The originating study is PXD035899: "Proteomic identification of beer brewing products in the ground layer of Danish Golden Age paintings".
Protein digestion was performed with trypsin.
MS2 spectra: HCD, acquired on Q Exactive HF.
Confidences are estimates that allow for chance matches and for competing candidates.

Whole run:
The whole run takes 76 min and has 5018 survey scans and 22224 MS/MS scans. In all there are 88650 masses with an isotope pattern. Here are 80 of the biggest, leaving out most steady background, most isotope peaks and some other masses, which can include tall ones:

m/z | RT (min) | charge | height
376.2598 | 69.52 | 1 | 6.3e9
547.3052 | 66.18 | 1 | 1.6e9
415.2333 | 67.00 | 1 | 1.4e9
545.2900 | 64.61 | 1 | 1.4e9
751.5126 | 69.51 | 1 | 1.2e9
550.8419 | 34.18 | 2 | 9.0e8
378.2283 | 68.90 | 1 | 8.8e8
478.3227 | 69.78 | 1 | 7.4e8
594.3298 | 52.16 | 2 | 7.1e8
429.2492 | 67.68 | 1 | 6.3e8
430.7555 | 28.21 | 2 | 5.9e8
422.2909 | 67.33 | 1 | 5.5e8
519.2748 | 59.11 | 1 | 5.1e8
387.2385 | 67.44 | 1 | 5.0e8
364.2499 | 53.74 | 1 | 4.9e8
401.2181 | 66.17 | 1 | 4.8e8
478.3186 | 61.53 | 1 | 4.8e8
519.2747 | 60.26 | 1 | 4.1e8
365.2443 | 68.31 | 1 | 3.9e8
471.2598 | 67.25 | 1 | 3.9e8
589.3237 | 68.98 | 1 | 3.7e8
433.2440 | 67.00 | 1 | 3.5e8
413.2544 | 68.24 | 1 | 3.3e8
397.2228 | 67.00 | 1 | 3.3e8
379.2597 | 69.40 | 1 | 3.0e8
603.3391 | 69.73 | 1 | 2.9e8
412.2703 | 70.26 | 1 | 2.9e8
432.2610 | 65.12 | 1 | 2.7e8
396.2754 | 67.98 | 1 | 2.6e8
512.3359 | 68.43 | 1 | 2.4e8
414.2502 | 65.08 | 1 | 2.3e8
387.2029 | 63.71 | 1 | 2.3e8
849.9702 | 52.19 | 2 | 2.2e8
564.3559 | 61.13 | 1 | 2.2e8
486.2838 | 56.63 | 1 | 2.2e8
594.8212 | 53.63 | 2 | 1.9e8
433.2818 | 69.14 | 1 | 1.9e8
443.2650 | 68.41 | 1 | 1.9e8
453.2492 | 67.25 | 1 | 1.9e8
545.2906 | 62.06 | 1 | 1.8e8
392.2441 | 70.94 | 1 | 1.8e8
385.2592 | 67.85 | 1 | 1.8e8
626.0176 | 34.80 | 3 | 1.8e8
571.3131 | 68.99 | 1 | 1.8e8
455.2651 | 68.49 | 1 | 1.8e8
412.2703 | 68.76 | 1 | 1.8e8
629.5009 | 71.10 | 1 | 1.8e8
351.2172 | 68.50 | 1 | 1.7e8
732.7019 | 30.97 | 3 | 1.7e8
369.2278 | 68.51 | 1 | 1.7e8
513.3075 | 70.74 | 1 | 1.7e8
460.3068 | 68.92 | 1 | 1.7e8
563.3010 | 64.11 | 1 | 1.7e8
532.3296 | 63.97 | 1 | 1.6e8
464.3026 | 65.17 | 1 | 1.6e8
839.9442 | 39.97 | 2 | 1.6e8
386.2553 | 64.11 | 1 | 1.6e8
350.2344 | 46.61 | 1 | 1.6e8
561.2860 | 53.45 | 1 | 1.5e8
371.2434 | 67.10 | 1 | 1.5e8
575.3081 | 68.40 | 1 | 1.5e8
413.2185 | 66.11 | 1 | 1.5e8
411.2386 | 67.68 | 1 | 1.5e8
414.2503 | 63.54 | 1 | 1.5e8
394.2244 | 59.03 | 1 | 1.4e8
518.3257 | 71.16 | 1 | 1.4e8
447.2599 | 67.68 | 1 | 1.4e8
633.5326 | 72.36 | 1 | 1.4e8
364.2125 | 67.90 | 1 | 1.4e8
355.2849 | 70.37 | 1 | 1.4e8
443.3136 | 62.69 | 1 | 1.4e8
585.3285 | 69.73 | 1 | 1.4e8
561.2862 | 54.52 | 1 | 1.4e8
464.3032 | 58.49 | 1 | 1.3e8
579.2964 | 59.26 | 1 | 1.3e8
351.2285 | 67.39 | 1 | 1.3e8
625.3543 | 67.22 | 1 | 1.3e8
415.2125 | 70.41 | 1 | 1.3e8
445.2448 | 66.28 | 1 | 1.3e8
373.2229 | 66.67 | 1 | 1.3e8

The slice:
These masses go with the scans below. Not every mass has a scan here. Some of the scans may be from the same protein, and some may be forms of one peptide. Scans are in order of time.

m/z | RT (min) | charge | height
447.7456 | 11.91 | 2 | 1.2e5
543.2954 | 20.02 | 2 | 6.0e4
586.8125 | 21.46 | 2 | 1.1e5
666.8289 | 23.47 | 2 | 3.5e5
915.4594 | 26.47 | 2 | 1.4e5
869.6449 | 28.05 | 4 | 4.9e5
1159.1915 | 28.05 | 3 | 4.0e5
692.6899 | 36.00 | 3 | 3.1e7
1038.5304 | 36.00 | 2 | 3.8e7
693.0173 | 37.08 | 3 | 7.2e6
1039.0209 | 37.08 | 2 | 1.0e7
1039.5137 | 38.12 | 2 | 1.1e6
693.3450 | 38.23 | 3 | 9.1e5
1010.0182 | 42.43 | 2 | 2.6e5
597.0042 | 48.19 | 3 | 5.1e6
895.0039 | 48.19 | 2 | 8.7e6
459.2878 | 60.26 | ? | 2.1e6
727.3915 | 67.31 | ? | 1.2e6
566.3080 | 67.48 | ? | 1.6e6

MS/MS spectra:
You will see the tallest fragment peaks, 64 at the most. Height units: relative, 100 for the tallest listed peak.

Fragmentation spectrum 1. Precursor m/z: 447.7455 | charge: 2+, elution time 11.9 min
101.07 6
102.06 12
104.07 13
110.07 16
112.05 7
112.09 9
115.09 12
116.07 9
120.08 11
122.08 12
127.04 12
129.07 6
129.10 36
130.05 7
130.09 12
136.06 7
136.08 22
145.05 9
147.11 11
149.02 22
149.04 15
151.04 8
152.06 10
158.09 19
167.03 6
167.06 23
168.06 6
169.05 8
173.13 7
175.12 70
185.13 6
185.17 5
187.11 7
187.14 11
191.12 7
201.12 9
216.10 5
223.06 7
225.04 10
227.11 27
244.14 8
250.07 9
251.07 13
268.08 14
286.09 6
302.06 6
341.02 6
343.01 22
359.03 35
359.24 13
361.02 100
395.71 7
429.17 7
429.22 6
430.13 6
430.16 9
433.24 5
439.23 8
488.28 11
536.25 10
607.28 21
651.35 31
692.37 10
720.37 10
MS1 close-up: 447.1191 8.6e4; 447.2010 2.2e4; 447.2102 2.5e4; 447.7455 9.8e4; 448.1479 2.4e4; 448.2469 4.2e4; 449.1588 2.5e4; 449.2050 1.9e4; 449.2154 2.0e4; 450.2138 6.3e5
Explained peaks:
mz,ion
175.12,y1
359.24,y3
488.28,y4
651.35,y5
244.14,b2
536.25,b4
607.28,b5
720.37,b6
158.09,y1-NH3
395.71,y6-NH3 2+
227.11,b2-NH3
692.37,a6
439.23,p-NH3 2+
102.06,immonium E
112.09,immonium R-NH3
136.08,immonium Y
Ranking:
1. SRYEAIR - 98%

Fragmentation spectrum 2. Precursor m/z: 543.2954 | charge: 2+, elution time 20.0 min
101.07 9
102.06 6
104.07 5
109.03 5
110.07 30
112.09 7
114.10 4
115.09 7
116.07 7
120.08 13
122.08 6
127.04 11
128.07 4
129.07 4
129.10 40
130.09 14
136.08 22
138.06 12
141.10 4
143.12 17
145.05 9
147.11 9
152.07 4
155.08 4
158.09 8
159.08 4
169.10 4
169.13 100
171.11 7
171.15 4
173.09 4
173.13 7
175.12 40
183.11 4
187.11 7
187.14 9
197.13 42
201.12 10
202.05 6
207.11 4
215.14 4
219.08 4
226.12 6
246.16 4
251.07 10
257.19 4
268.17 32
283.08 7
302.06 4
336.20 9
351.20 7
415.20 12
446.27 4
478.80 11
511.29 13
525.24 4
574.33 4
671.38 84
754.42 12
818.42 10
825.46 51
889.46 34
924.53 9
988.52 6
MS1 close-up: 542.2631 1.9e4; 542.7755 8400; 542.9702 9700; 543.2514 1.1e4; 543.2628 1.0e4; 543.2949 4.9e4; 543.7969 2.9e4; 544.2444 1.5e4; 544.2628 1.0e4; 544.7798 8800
Explained peaks:
mz,ion
175.12,y1
246.16,y2
446.27,y4
574.33,y5
671.38,y6
336.20,y6 2+
818.42,y7
889.46,y8
988.52,y9
197.13,b2
268.17,b3
415.20,b4
158.09,y1-NH3
754.42,y7-CH4SO
825.46,y8-CH4SO
924.53,y9-CH4SO
351.20,b4-CH4SO
169.13,a2
511.29,p-CH4SO 2+
143.12,internal VA-CO
171.11,internal VA
173.13,internal SL-CO
183.11,internal SL-H2O
201.12,internal SL
219.08,internal AM[+15.9949]
226.12,internal PQ
101.07,immonium Q
112.09,immonium R-NH3
Ranking:
1. PVAM[+15.9949]PQSLAR - 99%

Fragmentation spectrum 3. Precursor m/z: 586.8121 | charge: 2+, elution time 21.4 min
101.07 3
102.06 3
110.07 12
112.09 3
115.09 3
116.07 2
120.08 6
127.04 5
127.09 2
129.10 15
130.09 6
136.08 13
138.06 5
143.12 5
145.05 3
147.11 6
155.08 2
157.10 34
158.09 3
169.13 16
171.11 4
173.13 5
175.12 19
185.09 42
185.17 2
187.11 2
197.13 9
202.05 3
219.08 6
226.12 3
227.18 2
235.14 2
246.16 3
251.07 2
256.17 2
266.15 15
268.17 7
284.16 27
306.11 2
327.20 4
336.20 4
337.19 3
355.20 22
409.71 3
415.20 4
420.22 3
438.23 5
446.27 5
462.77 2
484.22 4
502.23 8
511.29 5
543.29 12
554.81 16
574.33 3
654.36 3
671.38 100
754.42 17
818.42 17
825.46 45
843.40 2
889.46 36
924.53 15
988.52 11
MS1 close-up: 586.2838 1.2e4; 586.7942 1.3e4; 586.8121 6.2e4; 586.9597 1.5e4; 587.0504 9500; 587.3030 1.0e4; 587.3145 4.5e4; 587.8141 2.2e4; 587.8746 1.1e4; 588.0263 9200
Against scan 2, this peptide measures about 87.03 Da heavier. Shared peaks include scan 2's y2, y4, y5, y6, y6 2+, y7, y8 and y9. Moved by the same mass: scan 2's b2 to 284.16 (b3 here), b3 to 355.20 (b4 here), b4 to 502.23 (b5 here).
Explained peaks:
mz,ion
175.12,y1
246.16,y2
446.27,y4
574.33,y5
671.38,y6
336.20,y6 2+
818.42,y7
409.71,y7 2+
889.46,y8
988.52,y9
543.29,y10 2+
185.09,b2
284.16,b3
355.20,b4
502.23,b5
158.09,y1-NH3
654.36,y6-NH3
754.42,y7-CH4SO
825.46,y8-CH4SO
924.53,y9-CH4SO
511.29,y10-CH4SO 2+
266.15,b3-H2O
337.19,b4-H2O
438.23,b5-CH4SO
484.22,b5-H2O
157.10,a2
256.17,a3
327.20,a4
554.81,p-CH4SO 2+
143.12,internal VA-CO
169.13,internal PV-CO
171.11,internal VA
197.13,internal PV
219.08,internal AM[+15.9949]
226.12,internal PQ
268.17,internal PVA
415.20,internal PVAM[+15.9949]
101.07,immonium Q
112.09,immonium R-NH3
Ranking:
1. SPVAM[+15.9949]PQSLAR - 99%

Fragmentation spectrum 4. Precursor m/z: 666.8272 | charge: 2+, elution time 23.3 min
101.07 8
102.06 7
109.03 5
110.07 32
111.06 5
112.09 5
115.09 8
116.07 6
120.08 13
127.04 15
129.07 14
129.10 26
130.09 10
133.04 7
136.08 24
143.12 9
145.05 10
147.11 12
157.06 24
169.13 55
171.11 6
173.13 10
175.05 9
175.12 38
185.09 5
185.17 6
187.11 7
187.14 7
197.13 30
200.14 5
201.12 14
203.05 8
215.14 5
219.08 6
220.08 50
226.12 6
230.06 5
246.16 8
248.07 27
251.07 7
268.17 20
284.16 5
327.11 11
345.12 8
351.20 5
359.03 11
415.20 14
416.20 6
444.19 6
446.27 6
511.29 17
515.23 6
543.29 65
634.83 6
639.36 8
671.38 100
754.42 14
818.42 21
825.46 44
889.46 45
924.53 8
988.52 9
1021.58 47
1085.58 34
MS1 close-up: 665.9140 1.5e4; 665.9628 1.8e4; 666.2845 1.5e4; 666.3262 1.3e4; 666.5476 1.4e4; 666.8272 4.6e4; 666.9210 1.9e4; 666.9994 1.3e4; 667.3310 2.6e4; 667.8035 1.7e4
Against scan 3, this peptide measures about 160.03 Da heavier. The peaks in common include scan 3's y1, y2, y4, y6, y7, y8, y9 and y10 2+. Shifted by that mass: scan 3's b2 to 345.12 (b3 here), b3 to 444.19 (b4 here), b4 to 515.23 (b5 here).
Explained peaks:
mz,ion
175.12,y1
246.16,y2
446.27,y4
671.38,y6
818.42,y7
889.46,y8
988.52,y9
1085.58,y10
543.29,y10 2+
248.07,b2
345.12,b3
444.19,b4
515.23,b5
754.42,y7-CH4SO
825.46,y8-CH4SO
924.53,y9-CH4SO
1021.58,y10-CH4SO
511.29,y10-CH4SO 2+
230.06,b2-H2O
327.11,b3-H2O
133.04,a1
220.08,a2
416.20,a4
634.83,p-CH4SO 2+
143.12,internal VA-CO
169.13,internal PV-CO
171.11,internal VA
173.13,internal SL-CO
185.09,internal SP
197.13,internal PV
201.12,internal SL
219.08,internal AM[+15.9949]
226.12,internal PQ
268.17,internal PVA
284.16,internal SPV
415.20,internal PVAM[+15.9949]
101.07,immonium Q
112.09,immonium R-NH3
Ranking:
1. C[+57.0215]SPVAM[+15.9949]PQSLAR - 99%

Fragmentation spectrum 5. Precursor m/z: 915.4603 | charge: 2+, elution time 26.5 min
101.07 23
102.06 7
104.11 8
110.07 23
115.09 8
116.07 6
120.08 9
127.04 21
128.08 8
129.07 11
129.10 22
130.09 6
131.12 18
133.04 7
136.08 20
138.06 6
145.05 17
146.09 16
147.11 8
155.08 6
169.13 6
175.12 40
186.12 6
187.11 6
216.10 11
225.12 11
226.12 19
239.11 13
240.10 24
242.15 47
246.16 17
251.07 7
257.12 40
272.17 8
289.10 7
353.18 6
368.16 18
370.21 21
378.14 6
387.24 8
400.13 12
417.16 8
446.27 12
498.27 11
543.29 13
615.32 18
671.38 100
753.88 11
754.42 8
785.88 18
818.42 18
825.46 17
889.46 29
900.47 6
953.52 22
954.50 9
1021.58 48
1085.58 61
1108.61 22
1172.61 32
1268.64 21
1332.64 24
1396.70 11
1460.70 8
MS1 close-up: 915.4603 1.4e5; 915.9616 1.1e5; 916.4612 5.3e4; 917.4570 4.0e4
Compared with scan 4, this peptide measures about 497.27 Da heavier. The peaks in common include scan 4's y1, y2, y4, y6, y7, y8, y10 and y10 2+.
Explained peaks:
mz,ion
175.12,y1
246.16,y2
446.27,y4
671.38,y6
818.42,y7
889.46,y8
1085.58,y10
543.29,y10 2+
1172.61,y11
1332.64,y12
1460.70,y13
242.15,b2
370.21,b3
498.27,b4
754.42,y7-CH4SO
825.46,y8-CH4SO
1021.58,y10-CH4SO
1108.61,y11-CH4SO
1268.64,y12-CH4SO
1396.70,y13-CH4SO
785.88,y14-H2O 2+
225.12,b2-NH3
353.18,b3-NH3
216.10,internal QS
226.12,internal PQ
257.12,internal QQ
289.10,internal QC[+57.0215]
417.16,internal QQC[+57.0215]
101.07,immonium Q
133.04,immonium C(cam)
Ranking:
1. LQQQC[+57.0215]SPVAM[+15.9949]PQSLAR - 99%

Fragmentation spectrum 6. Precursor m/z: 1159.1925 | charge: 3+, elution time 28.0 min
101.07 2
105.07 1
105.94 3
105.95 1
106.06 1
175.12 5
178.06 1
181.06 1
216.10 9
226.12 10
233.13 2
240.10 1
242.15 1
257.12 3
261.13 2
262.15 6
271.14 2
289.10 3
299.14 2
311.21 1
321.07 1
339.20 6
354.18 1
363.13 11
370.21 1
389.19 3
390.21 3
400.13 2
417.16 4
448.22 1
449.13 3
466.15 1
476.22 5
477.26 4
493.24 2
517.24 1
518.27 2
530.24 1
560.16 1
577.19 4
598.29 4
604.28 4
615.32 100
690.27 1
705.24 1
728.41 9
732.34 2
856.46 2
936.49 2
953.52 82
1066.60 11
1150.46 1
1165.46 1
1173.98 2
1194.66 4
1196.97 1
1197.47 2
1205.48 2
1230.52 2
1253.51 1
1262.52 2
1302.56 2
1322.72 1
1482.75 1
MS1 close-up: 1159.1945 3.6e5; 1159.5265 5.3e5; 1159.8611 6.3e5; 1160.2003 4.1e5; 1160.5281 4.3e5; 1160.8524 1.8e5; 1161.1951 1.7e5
Explained peaks:
mz,ion
175.12,y1
262.15,y2
390.21,y3
518.27,y4
615.32,y5
728.41,y6
856.46,y7
953.52,y8
477.26,y8 2+
1066.60,y9
1194.66,y10
1322.72,y11
1482.75,y12
216.10,b2
363.13,b3
476.22,b4
604.28,b5
732.34,b6
1302.56,b11
1205.48,b19 2+
598.29,y5-NH3
936.49,y8-NH3
299.14,b3-CH4SO
1196.97,b19-NH3 2+
1253.51,b20-NH3 2+
448.22,a4
226.12,internal PQ
233.13,internal M[+15.9949]L-CO
242.15,internal LQ
257.12,internal QQ
261.13,internal M[+15.9949]L
289.10,internal QC[+57.0215]
321.07,internal C[+57.0215]C[+57.0215]
339.20,internal QLP
354.18,internal PQQ
370.21,internal LQQ
389.19,internal QM[+15.9949]L
417.16,internal QQC[+57.0215]
449.13,internal QC[+57.0215]C[+57.0215]
517.24,internal QM[+15.9949]LQ
530.24,internal C[+57.0215]QQL
577.19,internal QQC[+57.0215]C[+57.0215]
101.07,immonium Q
1197.47,b19-NH3 2+ M+1
Ranking:
1. SQM[+15.9949]LQQSSC[+57.0215]HVM[+15.9949]QQQC[+57.0215]C[+57.0215]QQLPQIPQQSR - 99%

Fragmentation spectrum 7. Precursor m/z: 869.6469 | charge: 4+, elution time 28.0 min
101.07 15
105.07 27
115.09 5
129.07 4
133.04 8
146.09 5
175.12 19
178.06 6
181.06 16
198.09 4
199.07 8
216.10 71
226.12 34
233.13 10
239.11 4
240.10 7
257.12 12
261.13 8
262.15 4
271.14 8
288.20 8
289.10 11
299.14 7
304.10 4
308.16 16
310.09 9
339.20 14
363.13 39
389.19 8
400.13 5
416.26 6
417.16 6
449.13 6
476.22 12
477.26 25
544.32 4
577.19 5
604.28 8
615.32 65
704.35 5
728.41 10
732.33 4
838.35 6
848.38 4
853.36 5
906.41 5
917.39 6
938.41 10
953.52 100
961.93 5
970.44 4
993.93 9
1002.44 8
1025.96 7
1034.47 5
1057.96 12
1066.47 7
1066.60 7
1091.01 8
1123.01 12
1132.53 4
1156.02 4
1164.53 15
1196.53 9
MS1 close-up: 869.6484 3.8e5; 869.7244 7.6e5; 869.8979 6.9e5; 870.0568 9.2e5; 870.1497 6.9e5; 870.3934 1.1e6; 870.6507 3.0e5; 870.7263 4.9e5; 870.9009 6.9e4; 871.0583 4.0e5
Same neutral mass as scan 6, at another charge and at about the same time. Shared peaks include scan 6's b6, y1, y2, y5, y6, y8, y8 2+ and y9.
Explained peaks:
mz,ion
175.12,y1
262.15,y2
615.32,y5
308.16,y5 2+
728.41,y6
953.52,y8
477.26,y8 2+
1066.60,y9
216.10,b2
363.13,b3
476.22,b4
604.28,b5
732.33,b6
906.41,b8
853.36,b14 2+
917.39,b15 2+
198.09,b2-H2O
199.07,b2-NH3
299.14,b3-CH4SO
1002.44,b9-CH4SO
226.12,internal PQ
233.13,internal M[+15.9949]L-CO
257.12,internal QQ
261.13,internal M[+15.9949]L
289.10,internal QC[+57.0215]
339.20,internal QLP
389.19,internal QM[+15.9949]L
417.16,internal QQC[+57.0215]
449.13,internal QC[+57.0215]C[+57.0215]
577.19,internal QQC[+57.0215]C[+57.0215]
101.07,immonium Q
133.04,immonium C(cam)
Ranking:
1. SQM[+15.9949]LQQSSC[+57.0215]HVM[+15.9949]QQQC[+57.0215]C[+57.0215]QQLPQIPQQSR - 99%

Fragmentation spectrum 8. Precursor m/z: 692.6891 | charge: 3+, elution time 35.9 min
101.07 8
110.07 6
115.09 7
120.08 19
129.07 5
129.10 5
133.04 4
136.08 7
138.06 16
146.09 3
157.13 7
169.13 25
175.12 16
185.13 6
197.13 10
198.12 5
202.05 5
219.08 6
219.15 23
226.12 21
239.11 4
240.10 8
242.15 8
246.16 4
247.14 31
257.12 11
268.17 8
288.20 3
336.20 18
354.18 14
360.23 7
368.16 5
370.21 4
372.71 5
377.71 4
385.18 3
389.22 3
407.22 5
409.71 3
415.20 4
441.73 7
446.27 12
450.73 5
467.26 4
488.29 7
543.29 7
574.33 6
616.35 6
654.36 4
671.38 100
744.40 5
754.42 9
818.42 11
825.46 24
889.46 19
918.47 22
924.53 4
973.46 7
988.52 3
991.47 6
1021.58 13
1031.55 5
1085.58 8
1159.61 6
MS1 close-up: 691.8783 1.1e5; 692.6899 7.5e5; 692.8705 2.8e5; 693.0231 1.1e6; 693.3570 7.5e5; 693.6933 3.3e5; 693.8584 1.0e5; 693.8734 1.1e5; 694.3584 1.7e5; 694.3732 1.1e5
Against scan 5, this peptide measures about 246.14 Da heavier. Shared peaks include that scan's y1, y2, y4, y6, y7, y8, y10 and y10 2+. Shifted by that mass: scan 5's b2 to 488.29 (b4 here), b3 to 616.35 (b5 here), b4 to 744.40 (b6 here).
Explained peaks:
mz,ion
175.12,y1
246.16,y2
446.27,y4
574.33,y5
671.38,y6
336.20,y6 2+
818.42,y7
409.71,y7 2+
889.46,y8
988.52,y9
1085.58,y10
543.29,y10 2+
247.14,b2
360.23,b3
488.29,b4
616.35,b5
744.40,b6
991.47,b8
654.36,y6-NH3
754.42,y7-CH4SO
377.71,y7-CH4SO 2+
825.46,y8-CH4SO
924.53,y9-CH4SO
1021.58,y10-CH4SO
973.46,b8-H2O
219.15,a2
157.13,internal LA-CO
169.13,internal PV-CO
185.13,internal LA
197.13,internal PV
198.12,internal PQ-CO
219.08,internal AM[+15.9949]
226.12,internal PQ
242.15,internal LQ
257.12,internal QQ
268.17,internal PVA
370.21,internal LQQ
385.18,internal QQQ
389.22,internal FLQ
415.20,internal PVAM[+15.9949]
101.07,immonium Q
120.08,immonium F
133.04,immonium C(cam)
Ranking:
1. VFLQQQC[+57.0215]SPVAM[+15.9949]PQSLAR - 99%

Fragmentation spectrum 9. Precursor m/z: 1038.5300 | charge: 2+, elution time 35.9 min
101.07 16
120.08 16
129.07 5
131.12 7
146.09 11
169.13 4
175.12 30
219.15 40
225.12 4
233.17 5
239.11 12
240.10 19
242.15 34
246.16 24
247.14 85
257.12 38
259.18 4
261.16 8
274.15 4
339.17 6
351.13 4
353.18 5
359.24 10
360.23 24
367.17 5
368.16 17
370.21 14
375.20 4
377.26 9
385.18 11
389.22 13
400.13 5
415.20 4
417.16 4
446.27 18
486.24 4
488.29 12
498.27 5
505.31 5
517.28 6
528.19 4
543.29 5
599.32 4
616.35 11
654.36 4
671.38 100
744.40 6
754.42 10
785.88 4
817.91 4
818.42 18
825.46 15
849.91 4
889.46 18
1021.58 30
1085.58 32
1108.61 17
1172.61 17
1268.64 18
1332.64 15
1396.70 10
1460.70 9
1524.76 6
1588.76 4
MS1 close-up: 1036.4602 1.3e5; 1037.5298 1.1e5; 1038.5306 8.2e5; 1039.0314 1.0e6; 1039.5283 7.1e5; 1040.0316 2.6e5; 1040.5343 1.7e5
The same neutral mass as scan 8, in a different charge state and at about the same time. Shared peaks include scan 8's y1, y2, y4, y6, y7, y8, y10 and y10 2+.
Explained peaks:
mz,ion
175.12,y1
246.16,y2
359.24,y3
446.27,y4
671.38,y6
818.42,y7
889.46,y8
1085.58,y10
543.29,y10 2+
1172.61,y11
1332.64,y12
1460.70,y13
1588.76,y14
247.14,b2
360.23,b3
488.29,b4
616.35,b5
744.40,b6
654.36,y6-NH3
754.42,y7-CH4SO
825.46,y8-CH4SO
1021.58,y10-CH4SO
1108.61,y11-CH4SO
1268.64,y12-CH4SO
1396.70,y13-CH4SO
1524.76,y14-CH4SO
785.88,y14-H2O 2+
849.91,y15-H2O 2+
599.32,b5-NH3
219.15,a2
233.17,internal FL-CO
242.15,internal LQ
257.12,internal QQ
261.16,internal FL
370.21,internal LQQ
385.18,internal QQQ
389.22,internal FLQ
415.20,internal PVAM[+15.9949]
417.16,internal QQC[+57.0215]
498.27,internal LQQQ
517.28,internal FLQQ
101.07,immonium Q
120.08,immonium F
Ranking:
1. VFLQQQC[+57.0215]SPVAM[+15.9949]PQSLAR - 99%

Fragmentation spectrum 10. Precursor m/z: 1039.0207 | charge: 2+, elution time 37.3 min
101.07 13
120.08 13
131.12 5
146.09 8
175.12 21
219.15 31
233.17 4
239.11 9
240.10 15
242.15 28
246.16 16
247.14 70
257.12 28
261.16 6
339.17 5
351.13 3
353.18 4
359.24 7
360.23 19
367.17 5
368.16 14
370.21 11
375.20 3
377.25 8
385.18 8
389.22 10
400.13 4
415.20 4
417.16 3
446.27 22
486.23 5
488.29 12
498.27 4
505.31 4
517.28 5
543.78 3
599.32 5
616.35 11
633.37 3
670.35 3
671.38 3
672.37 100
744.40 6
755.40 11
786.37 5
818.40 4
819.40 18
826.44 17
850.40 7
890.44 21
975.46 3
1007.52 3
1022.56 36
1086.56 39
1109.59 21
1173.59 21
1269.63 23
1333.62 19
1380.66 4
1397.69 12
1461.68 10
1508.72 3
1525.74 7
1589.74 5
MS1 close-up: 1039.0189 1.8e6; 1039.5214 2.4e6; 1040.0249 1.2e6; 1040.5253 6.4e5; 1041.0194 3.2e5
Relative to scan 8, this peptide measures about 0.98 Da heavier. The peaks in common include scan 8's b2, b3, b4, b5, b6, y1, y2 and y4. Moved by the same mass, divided by the ion's charge: scan 8's y6 to 672.37, y7 to 819.40, y8 to 890.44, y10 to 1086.56, y10 2+ to 543.78.
Explained peaks:
mz,ion
175.12,y1
246.16,y2
359.24,y3
446.27,y4
672.37,y6
819.40,y7
890.44,y8
1086.56,y10
543.78,y10 2+
1173.59,y11
1333.62,y12
1461.68,y13
1589.74,y14
247.14,b2
360.23,b3
488.29,b4
616.35,b5
744.40,b6
755.40,y7-CH4SO
826.44,y8-CH4SO
1022.56,y10-CH4SO
1109.59,y11-CH4SO
1269.63,y12-CH4SO
1397.69,y13-CH4SO
1525.74,y14-CH4SO
786.37,y14-H2O 2+
850.40,y15-H2O 2+
599.32,b5-NH3
219.15,a2
233.17,internal FL-CO
242.15,internal LQ
257.12,internal QQ
261.16,internal FL
370.21,internal LQQ
385.18,internal QQQ
389.22,internal FLQ
415.20,internal PVAM[+15.9949]
417.16,internal QQC[+57.0215]
498.27,internal LQQQ
517.28,internal FLQQ
101.07,immonium Q
120.08,immonium F
Ranking:
1. VFLQQQC[+57.0215]SPVAM[+15.9949]PQ[+0.9840]SLAR - 98%

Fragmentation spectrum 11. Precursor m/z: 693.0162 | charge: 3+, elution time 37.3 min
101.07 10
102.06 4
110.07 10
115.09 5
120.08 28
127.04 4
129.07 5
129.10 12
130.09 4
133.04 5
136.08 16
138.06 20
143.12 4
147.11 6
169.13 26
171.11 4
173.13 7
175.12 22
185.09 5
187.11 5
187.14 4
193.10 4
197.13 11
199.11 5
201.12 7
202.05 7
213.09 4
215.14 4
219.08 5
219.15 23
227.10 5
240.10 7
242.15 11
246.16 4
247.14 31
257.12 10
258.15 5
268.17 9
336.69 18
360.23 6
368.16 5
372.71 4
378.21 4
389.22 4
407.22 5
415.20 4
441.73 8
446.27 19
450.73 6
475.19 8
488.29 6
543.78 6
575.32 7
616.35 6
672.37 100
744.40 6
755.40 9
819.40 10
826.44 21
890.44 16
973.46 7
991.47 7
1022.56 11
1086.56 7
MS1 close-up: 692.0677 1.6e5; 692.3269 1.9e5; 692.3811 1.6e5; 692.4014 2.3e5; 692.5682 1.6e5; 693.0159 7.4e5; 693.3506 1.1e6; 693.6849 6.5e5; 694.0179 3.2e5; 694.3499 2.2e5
Same neutral mass as scan 10, in a different charge state and at about the same time. Shared peaks include that scan's y1, y2, y4, y6, y7, y8, y10 and y10 2+.
Explained peaks:
mz,ion
175.12,y1
246.16,y2
446.27,y4
575.32,y5
672.37,y6
336.69,y6 2+
819.40,y7
890.44,y8
1086.56,y10
543.78,y10 2+
247.14,b2
360.23,b3
488.29,b4
616.35,b5
744.40,b6
991.47,b8
755.40,y7-CH4SO
826.44,y8-CH4SO
1022.56,y10-CH4SO
973.46,b8-H2O
219.15,a2
143.12,internal VA-CO
169.13,internal PV-CO
171.11,internal VA
173.13,internal SL-CO
185.09,internal SP
197.13,internal PV
199.11,internal PQ[+0.9840]-CO
201.12,internal SL
219.08,internal AM[+15.9949]
227.10,internal PQ[+0.9840]
242.15,internal LQ
257.12,internal QQ
268.17,internal PVA
389.22,internal FLQ
415.20,internal PVAM[+15.9949]
101.07,immonium Q
120.08,immonium F
133.04,immonium C(cam)
Ranking:
1. VFLQQQC[+57.0215]SPVAM[+15.9949]PQ[+0.9840]SLAR - 99%

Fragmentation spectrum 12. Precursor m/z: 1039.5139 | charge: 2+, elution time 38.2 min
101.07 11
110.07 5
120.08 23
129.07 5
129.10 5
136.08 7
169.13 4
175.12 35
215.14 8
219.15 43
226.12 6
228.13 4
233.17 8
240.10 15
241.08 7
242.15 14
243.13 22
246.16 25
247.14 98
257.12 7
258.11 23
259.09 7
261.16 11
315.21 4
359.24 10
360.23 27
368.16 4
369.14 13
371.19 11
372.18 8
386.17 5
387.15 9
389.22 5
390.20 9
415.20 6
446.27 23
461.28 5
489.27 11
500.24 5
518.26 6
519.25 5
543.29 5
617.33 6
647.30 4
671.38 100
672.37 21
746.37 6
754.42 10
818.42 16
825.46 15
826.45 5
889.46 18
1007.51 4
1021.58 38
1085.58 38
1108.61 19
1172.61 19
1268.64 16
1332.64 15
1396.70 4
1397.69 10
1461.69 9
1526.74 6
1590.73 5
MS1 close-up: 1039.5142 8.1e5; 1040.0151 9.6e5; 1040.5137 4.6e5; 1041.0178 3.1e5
Against scan 10, the neutral mass is about 0.99 Da heavier. Shared peaks include scan 10's b2, b3, y1, y2, y3, y4 and y13. Moved by the same mass: scan 10's b4 to 489.27, b5 to 617.33.
Explained peaks:
mz,ion
175.12,y1
246.16,y2
359.24,y3
446.27,y4
671.38,y6
818.42,y7
889.46,y8
1085.58,y10
543.29,y10 2+
1172.61,y11
1332.64,y12
1461.69,y13
247.14,b2
360.23,b3
489.27,b4
617.33,b5
746.37,b6
754.42,y7-CH4SO
825.46,y8-CH4SO
1021.58,y10-CH4SO
1108.61,y11-CH4SO
1268.64,y12-CH4SO
1397.69,y13-CH4SO
219.15,a2
461.28,a4
1007.51,p-CH4SO 2+
215.14,internal LQ[+0.9840]-CO
226.12,internal PQ
233.17,internal FL-CO
243.13,internal LQ[+0.9840]
258.11,internal Q[+0.9840]Q
261.16,internal FL
371.19,internal LQ[+0.9840]Q
387.15,internal Q[+0.9840]QQ[+0.9840]
390.20,internal FLQ[+0.9840]
415.20,internal PVAM[+15.9949]
500.24,internal LQ[+0.9840]QQ[+0.9840]
518.26,internal FLQ[+0.9840]Q
101.07,immonium Q
120.08,immonium F
Ranking:
1. VFLQ[+0.9840]QQ[+0.9840]C[+57.0215]SPVAM[+15.9949]PQSLAR - 70%
2. VFLQQ[+0.9840]Q[+0.9840]C[+57.0215]SPVAM[+15.9949]PQSLAR - 25%

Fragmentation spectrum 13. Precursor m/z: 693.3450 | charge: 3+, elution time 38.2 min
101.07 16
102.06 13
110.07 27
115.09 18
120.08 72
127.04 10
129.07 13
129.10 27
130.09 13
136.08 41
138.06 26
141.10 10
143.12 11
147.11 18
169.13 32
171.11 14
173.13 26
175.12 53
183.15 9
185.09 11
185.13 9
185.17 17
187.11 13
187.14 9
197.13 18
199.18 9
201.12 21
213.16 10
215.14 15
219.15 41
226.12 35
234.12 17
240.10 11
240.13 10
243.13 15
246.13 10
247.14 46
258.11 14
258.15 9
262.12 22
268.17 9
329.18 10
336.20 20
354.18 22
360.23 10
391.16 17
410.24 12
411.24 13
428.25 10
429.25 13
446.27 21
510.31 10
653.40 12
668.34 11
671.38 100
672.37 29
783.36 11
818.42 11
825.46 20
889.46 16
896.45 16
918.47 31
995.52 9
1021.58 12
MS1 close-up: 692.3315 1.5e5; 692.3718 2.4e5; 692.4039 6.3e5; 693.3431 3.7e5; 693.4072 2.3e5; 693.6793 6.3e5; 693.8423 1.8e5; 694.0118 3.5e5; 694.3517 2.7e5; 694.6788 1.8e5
Explained peaks:
mz,ion
175.12,y1
446.27,y4
671.38,y6
336.20,y6 2+
818.42,y7
889.46,y8
247.14,b2
360.23,b3
825.46,y8-CH4SO
1021.58,y10-CH4SO
219.15,a2
268.17,internal PVA
329.18,internal QSL
101.07,immonium Q
120.08,immonium F
Ranking:
1. VFLQQ[+0.9840]Q[+0.9840]C[+57.0215]SPVAM[+15.9949]PQSLAR - 30%
2. VFLQ[+0.9840]QQ[+0.9840]C[+57.0215]SPVAM[+15.9949]PQSLAR - 25%
3. VFLQ[+0.9840]Q[+0.9840]QC[+57.0215]SPVAM[+15.9949]PQSLAR - 25%

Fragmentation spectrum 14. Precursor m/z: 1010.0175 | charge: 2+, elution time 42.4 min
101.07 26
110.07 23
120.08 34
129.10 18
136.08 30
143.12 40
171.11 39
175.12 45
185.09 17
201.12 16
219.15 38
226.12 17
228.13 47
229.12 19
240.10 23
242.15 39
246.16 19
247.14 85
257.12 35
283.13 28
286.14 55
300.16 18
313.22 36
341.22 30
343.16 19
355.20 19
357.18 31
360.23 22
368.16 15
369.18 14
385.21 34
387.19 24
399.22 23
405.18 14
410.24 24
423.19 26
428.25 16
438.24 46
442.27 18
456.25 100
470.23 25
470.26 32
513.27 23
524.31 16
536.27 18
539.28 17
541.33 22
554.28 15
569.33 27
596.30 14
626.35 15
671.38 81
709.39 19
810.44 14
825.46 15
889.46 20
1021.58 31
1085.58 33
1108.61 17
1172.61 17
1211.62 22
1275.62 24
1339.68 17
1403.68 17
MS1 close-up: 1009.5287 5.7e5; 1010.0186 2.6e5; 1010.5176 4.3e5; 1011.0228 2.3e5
Relative to scan 9, this peptide measures about 57.02 Da lighter. Shared peaks include scan 9's b2, b3, y1, y2, y6, y8, y10 and y11. Moved by the same mass: scan 9's y12 to 1275.62, y13 to 1403.68.
Explained peaks:
mz,ion
175.12,y1
246.16,y2
671.38,y6
889.46,y8
1085.58,y10
1172.61,y11
1275.62,y12
1403.68,y13
247.14,b2
360.23,b3
825.46,y8-CH4SO
1021.58,y10-CH4SO
1108.61,y11-CH4SO
1211.62,y12-CH4SO
1339.68,y13-CH4SO
219.15,a2
355.20,internal SPVA
101.07,immonium Q
120.08,immonium F
Ranking:
1. VFLQQQCSPVAM[+15.9949]PQSLAR - 99%

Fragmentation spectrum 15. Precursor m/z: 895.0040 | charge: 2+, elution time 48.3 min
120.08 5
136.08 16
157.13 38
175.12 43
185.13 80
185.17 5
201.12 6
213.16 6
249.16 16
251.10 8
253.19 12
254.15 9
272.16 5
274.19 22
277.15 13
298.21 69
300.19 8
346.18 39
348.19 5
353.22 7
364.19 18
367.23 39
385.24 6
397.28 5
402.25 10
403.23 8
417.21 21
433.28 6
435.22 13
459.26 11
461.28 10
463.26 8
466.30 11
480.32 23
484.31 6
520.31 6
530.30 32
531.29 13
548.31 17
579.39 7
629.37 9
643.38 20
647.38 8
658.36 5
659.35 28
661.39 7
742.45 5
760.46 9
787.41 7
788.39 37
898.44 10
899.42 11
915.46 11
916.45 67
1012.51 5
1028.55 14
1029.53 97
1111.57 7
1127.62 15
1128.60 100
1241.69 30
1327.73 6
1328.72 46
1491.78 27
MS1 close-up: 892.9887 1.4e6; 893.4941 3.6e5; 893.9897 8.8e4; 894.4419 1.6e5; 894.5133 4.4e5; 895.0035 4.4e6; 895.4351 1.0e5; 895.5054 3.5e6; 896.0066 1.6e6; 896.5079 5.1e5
Explained peaks:
mz,ion
175.12,y1
274.19,y2
403.23,y3
531.29,y4
659.35,y5
788.39,y6
916.45,y7
1029.53,y8
1128.60,y9
1241.69,y10
1328.72,y11
1491.78,y12
185.13,b2
298.21,b3
461.28,b4
548.31,b5
661.39,b6
760.46,b7
898.44,y7-H2O
899.42,y7-NH3
1012.51,y8-NH3
1111.57,y9-NH3
530.30,b5-H2O
643.38,b6-H2O
742.45,b7-H2O
157.13,a2
433.28,a4
520.31,a5
185.17,internal IV-CO
201.12,internal SI
213.16,internal IV
249.16,internal IY-CO
251.10,internal YS
277.15,internal IY
300.19,internal SIV
346.18,internal IYS-H2O
364.19,internal IYS
463.26,internal YSIV
136.08,immonium Y
Ranking:
1. AIIYSIVLQEQQQ[+0.9840]VR - 55%
2. AIIYSIVLQEQQ[+0.9840]QVR - 40%

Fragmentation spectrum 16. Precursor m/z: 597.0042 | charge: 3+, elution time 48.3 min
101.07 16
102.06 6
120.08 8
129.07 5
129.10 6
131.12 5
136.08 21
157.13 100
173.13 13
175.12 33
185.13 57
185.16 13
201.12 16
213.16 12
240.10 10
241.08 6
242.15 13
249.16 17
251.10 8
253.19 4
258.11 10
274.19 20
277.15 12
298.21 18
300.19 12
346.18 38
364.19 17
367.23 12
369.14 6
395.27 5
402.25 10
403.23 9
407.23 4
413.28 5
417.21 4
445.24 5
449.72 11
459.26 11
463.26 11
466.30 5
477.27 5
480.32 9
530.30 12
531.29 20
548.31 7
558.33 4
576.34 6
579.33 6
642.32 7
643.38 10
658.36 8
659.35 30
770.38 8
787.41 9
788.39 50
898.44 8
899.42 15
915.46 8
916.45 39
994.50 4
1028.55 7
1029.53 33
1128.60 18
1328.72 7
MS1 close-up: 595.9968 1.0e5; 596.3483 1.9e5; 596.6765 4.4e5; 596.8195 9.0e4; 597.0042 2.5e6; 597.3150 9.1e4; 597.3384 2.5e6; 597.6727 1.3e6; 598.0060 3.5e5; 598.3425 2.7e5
Explained peaks:
mz,ion
175.12,y1
274.19,y2
403.23,y3
531.29,y4
659.35,y5
788.39,y6
916.45,y7
1029.53,y8
1128.60,y9
1328.72,y11
185.13,b2
298.21,b3
548.31,b5
642.32,y5-NH3
770.38,y6-H2O
898.44,y7-H2O
899.42,y7-NH3
449.72,y7-H2O 2+
530.30,b5-H2O
643.38,b6-H2O
157.13,a2
173.13,internal SI-CO
185.16,internal IV-CO
201.12,internal SI
213.16,internal IV
240.10,internal QE-H2O
242.15,internal LQ
249.16,internal IY-CO
251.10,internal YS
258.11,internal QE
277.15,internal IY
300.19,internal SIV
346.18,internal IYS-H2O
364.19,internal IYS
413.28,internal SIVL
463.26,internal YSIV
477.27,internal IIYS
101.07,immonium Q
102.06,immonium E
136.08,immonium Y
Ranking:
1. AIIYSIVLQEQQQ[+0.9840]VR - 55%
2. AIIYSIVLQEQQ[+0.9840]QVR - 40%

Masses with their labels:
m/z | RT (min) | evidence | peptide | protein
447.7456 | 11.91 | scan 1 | SRYEAIR | GluB3-1 (or a close relative)
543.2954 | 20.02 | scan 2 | PVAM[+15.9949]PQSLAR | GluB3-1
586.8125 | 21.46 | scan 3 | SPVAM[+15.9949]PQSLAR | GluB3-1
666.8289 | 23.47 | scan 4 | C[+57.0215]SPVAM[+15.9949]PQSLAR | GluB3-1
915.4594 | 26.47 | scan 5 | LQQQC[+57.0215]SPVAM[+15.9949]PQSLAR | GluB3-1
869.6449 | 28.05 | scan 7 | SQM[+15.9949]LQQSSC[+57.0215]HVM[+15.9949]QQQC[+57.0215]C[+57.0215]QQLPQIPQQSR | GluB3-1
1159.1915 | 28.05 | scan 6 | SQM[+15.9949]LQQSSC[+57.0215]HVM[+15.9949]QQQC[+57.0215]C[+57.0215]QQLPQIPQQSR | GluB3-1
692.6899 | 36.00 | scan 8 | VFLQQQC[+57.0215]SPVAM[+15.9949]PQSLAR | GluB3-1
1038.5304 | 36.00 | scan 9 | VFLQQQC[+57.0215]SPVAM[+15.9949]PQSLAR | GluB3-1
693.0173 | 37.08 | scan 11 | VFLQQQC[+57.0215]SPVAM[+15.9949]PQ[+0.9840]SLAR | GluB3-1
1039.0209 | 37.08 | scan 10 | VFLQQQC[+57.0215]SPVAM[+15.9949]PQ[+0.9840]SLAR | GluB3-1
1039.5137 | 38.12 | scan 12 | VFLQ[+0.9840]QQ[+0.9840]C[+57.0215]SPVAM[+15.9949]PQSLAR (site uncertain) | GluB3-1
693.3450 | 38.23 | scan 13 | VFLQQ[+0.9840]Q[+0.9840]C[+57.0215]SPVAM[+15.9949]PQSLAR (only a guess) | GluB3-1, if the peptide is right
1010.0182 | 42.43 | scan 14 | VFLQQQCSPVAM[+15.9949]PQSLAR | GluB3-1
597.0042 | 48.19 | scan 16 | AIIYSIVLQEQQQ[+0.9840]VR (site uncertain) | GluB3-1
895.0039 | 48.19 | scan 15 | AIIYSIVLQEQQQ[+0.9840]VR (site uncertain) | GluB3-1
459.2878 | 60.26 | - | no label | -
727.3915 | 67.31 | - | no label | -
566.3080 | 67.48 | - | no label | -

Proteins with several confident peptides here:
- Scans 1, 2, 3, 4, 5, 6, 7, 8, 9, 10, 11, 12, 14, 15 and 16: 8 peptides of Low molecular weight glutenin subunit (GluB3-1, B2Y2Q2, Triticum aestivum). These scans cover residues 210-275 of its 365 residues. 1 of the peptides could also come from a close relative. Scan 13 may belong here too.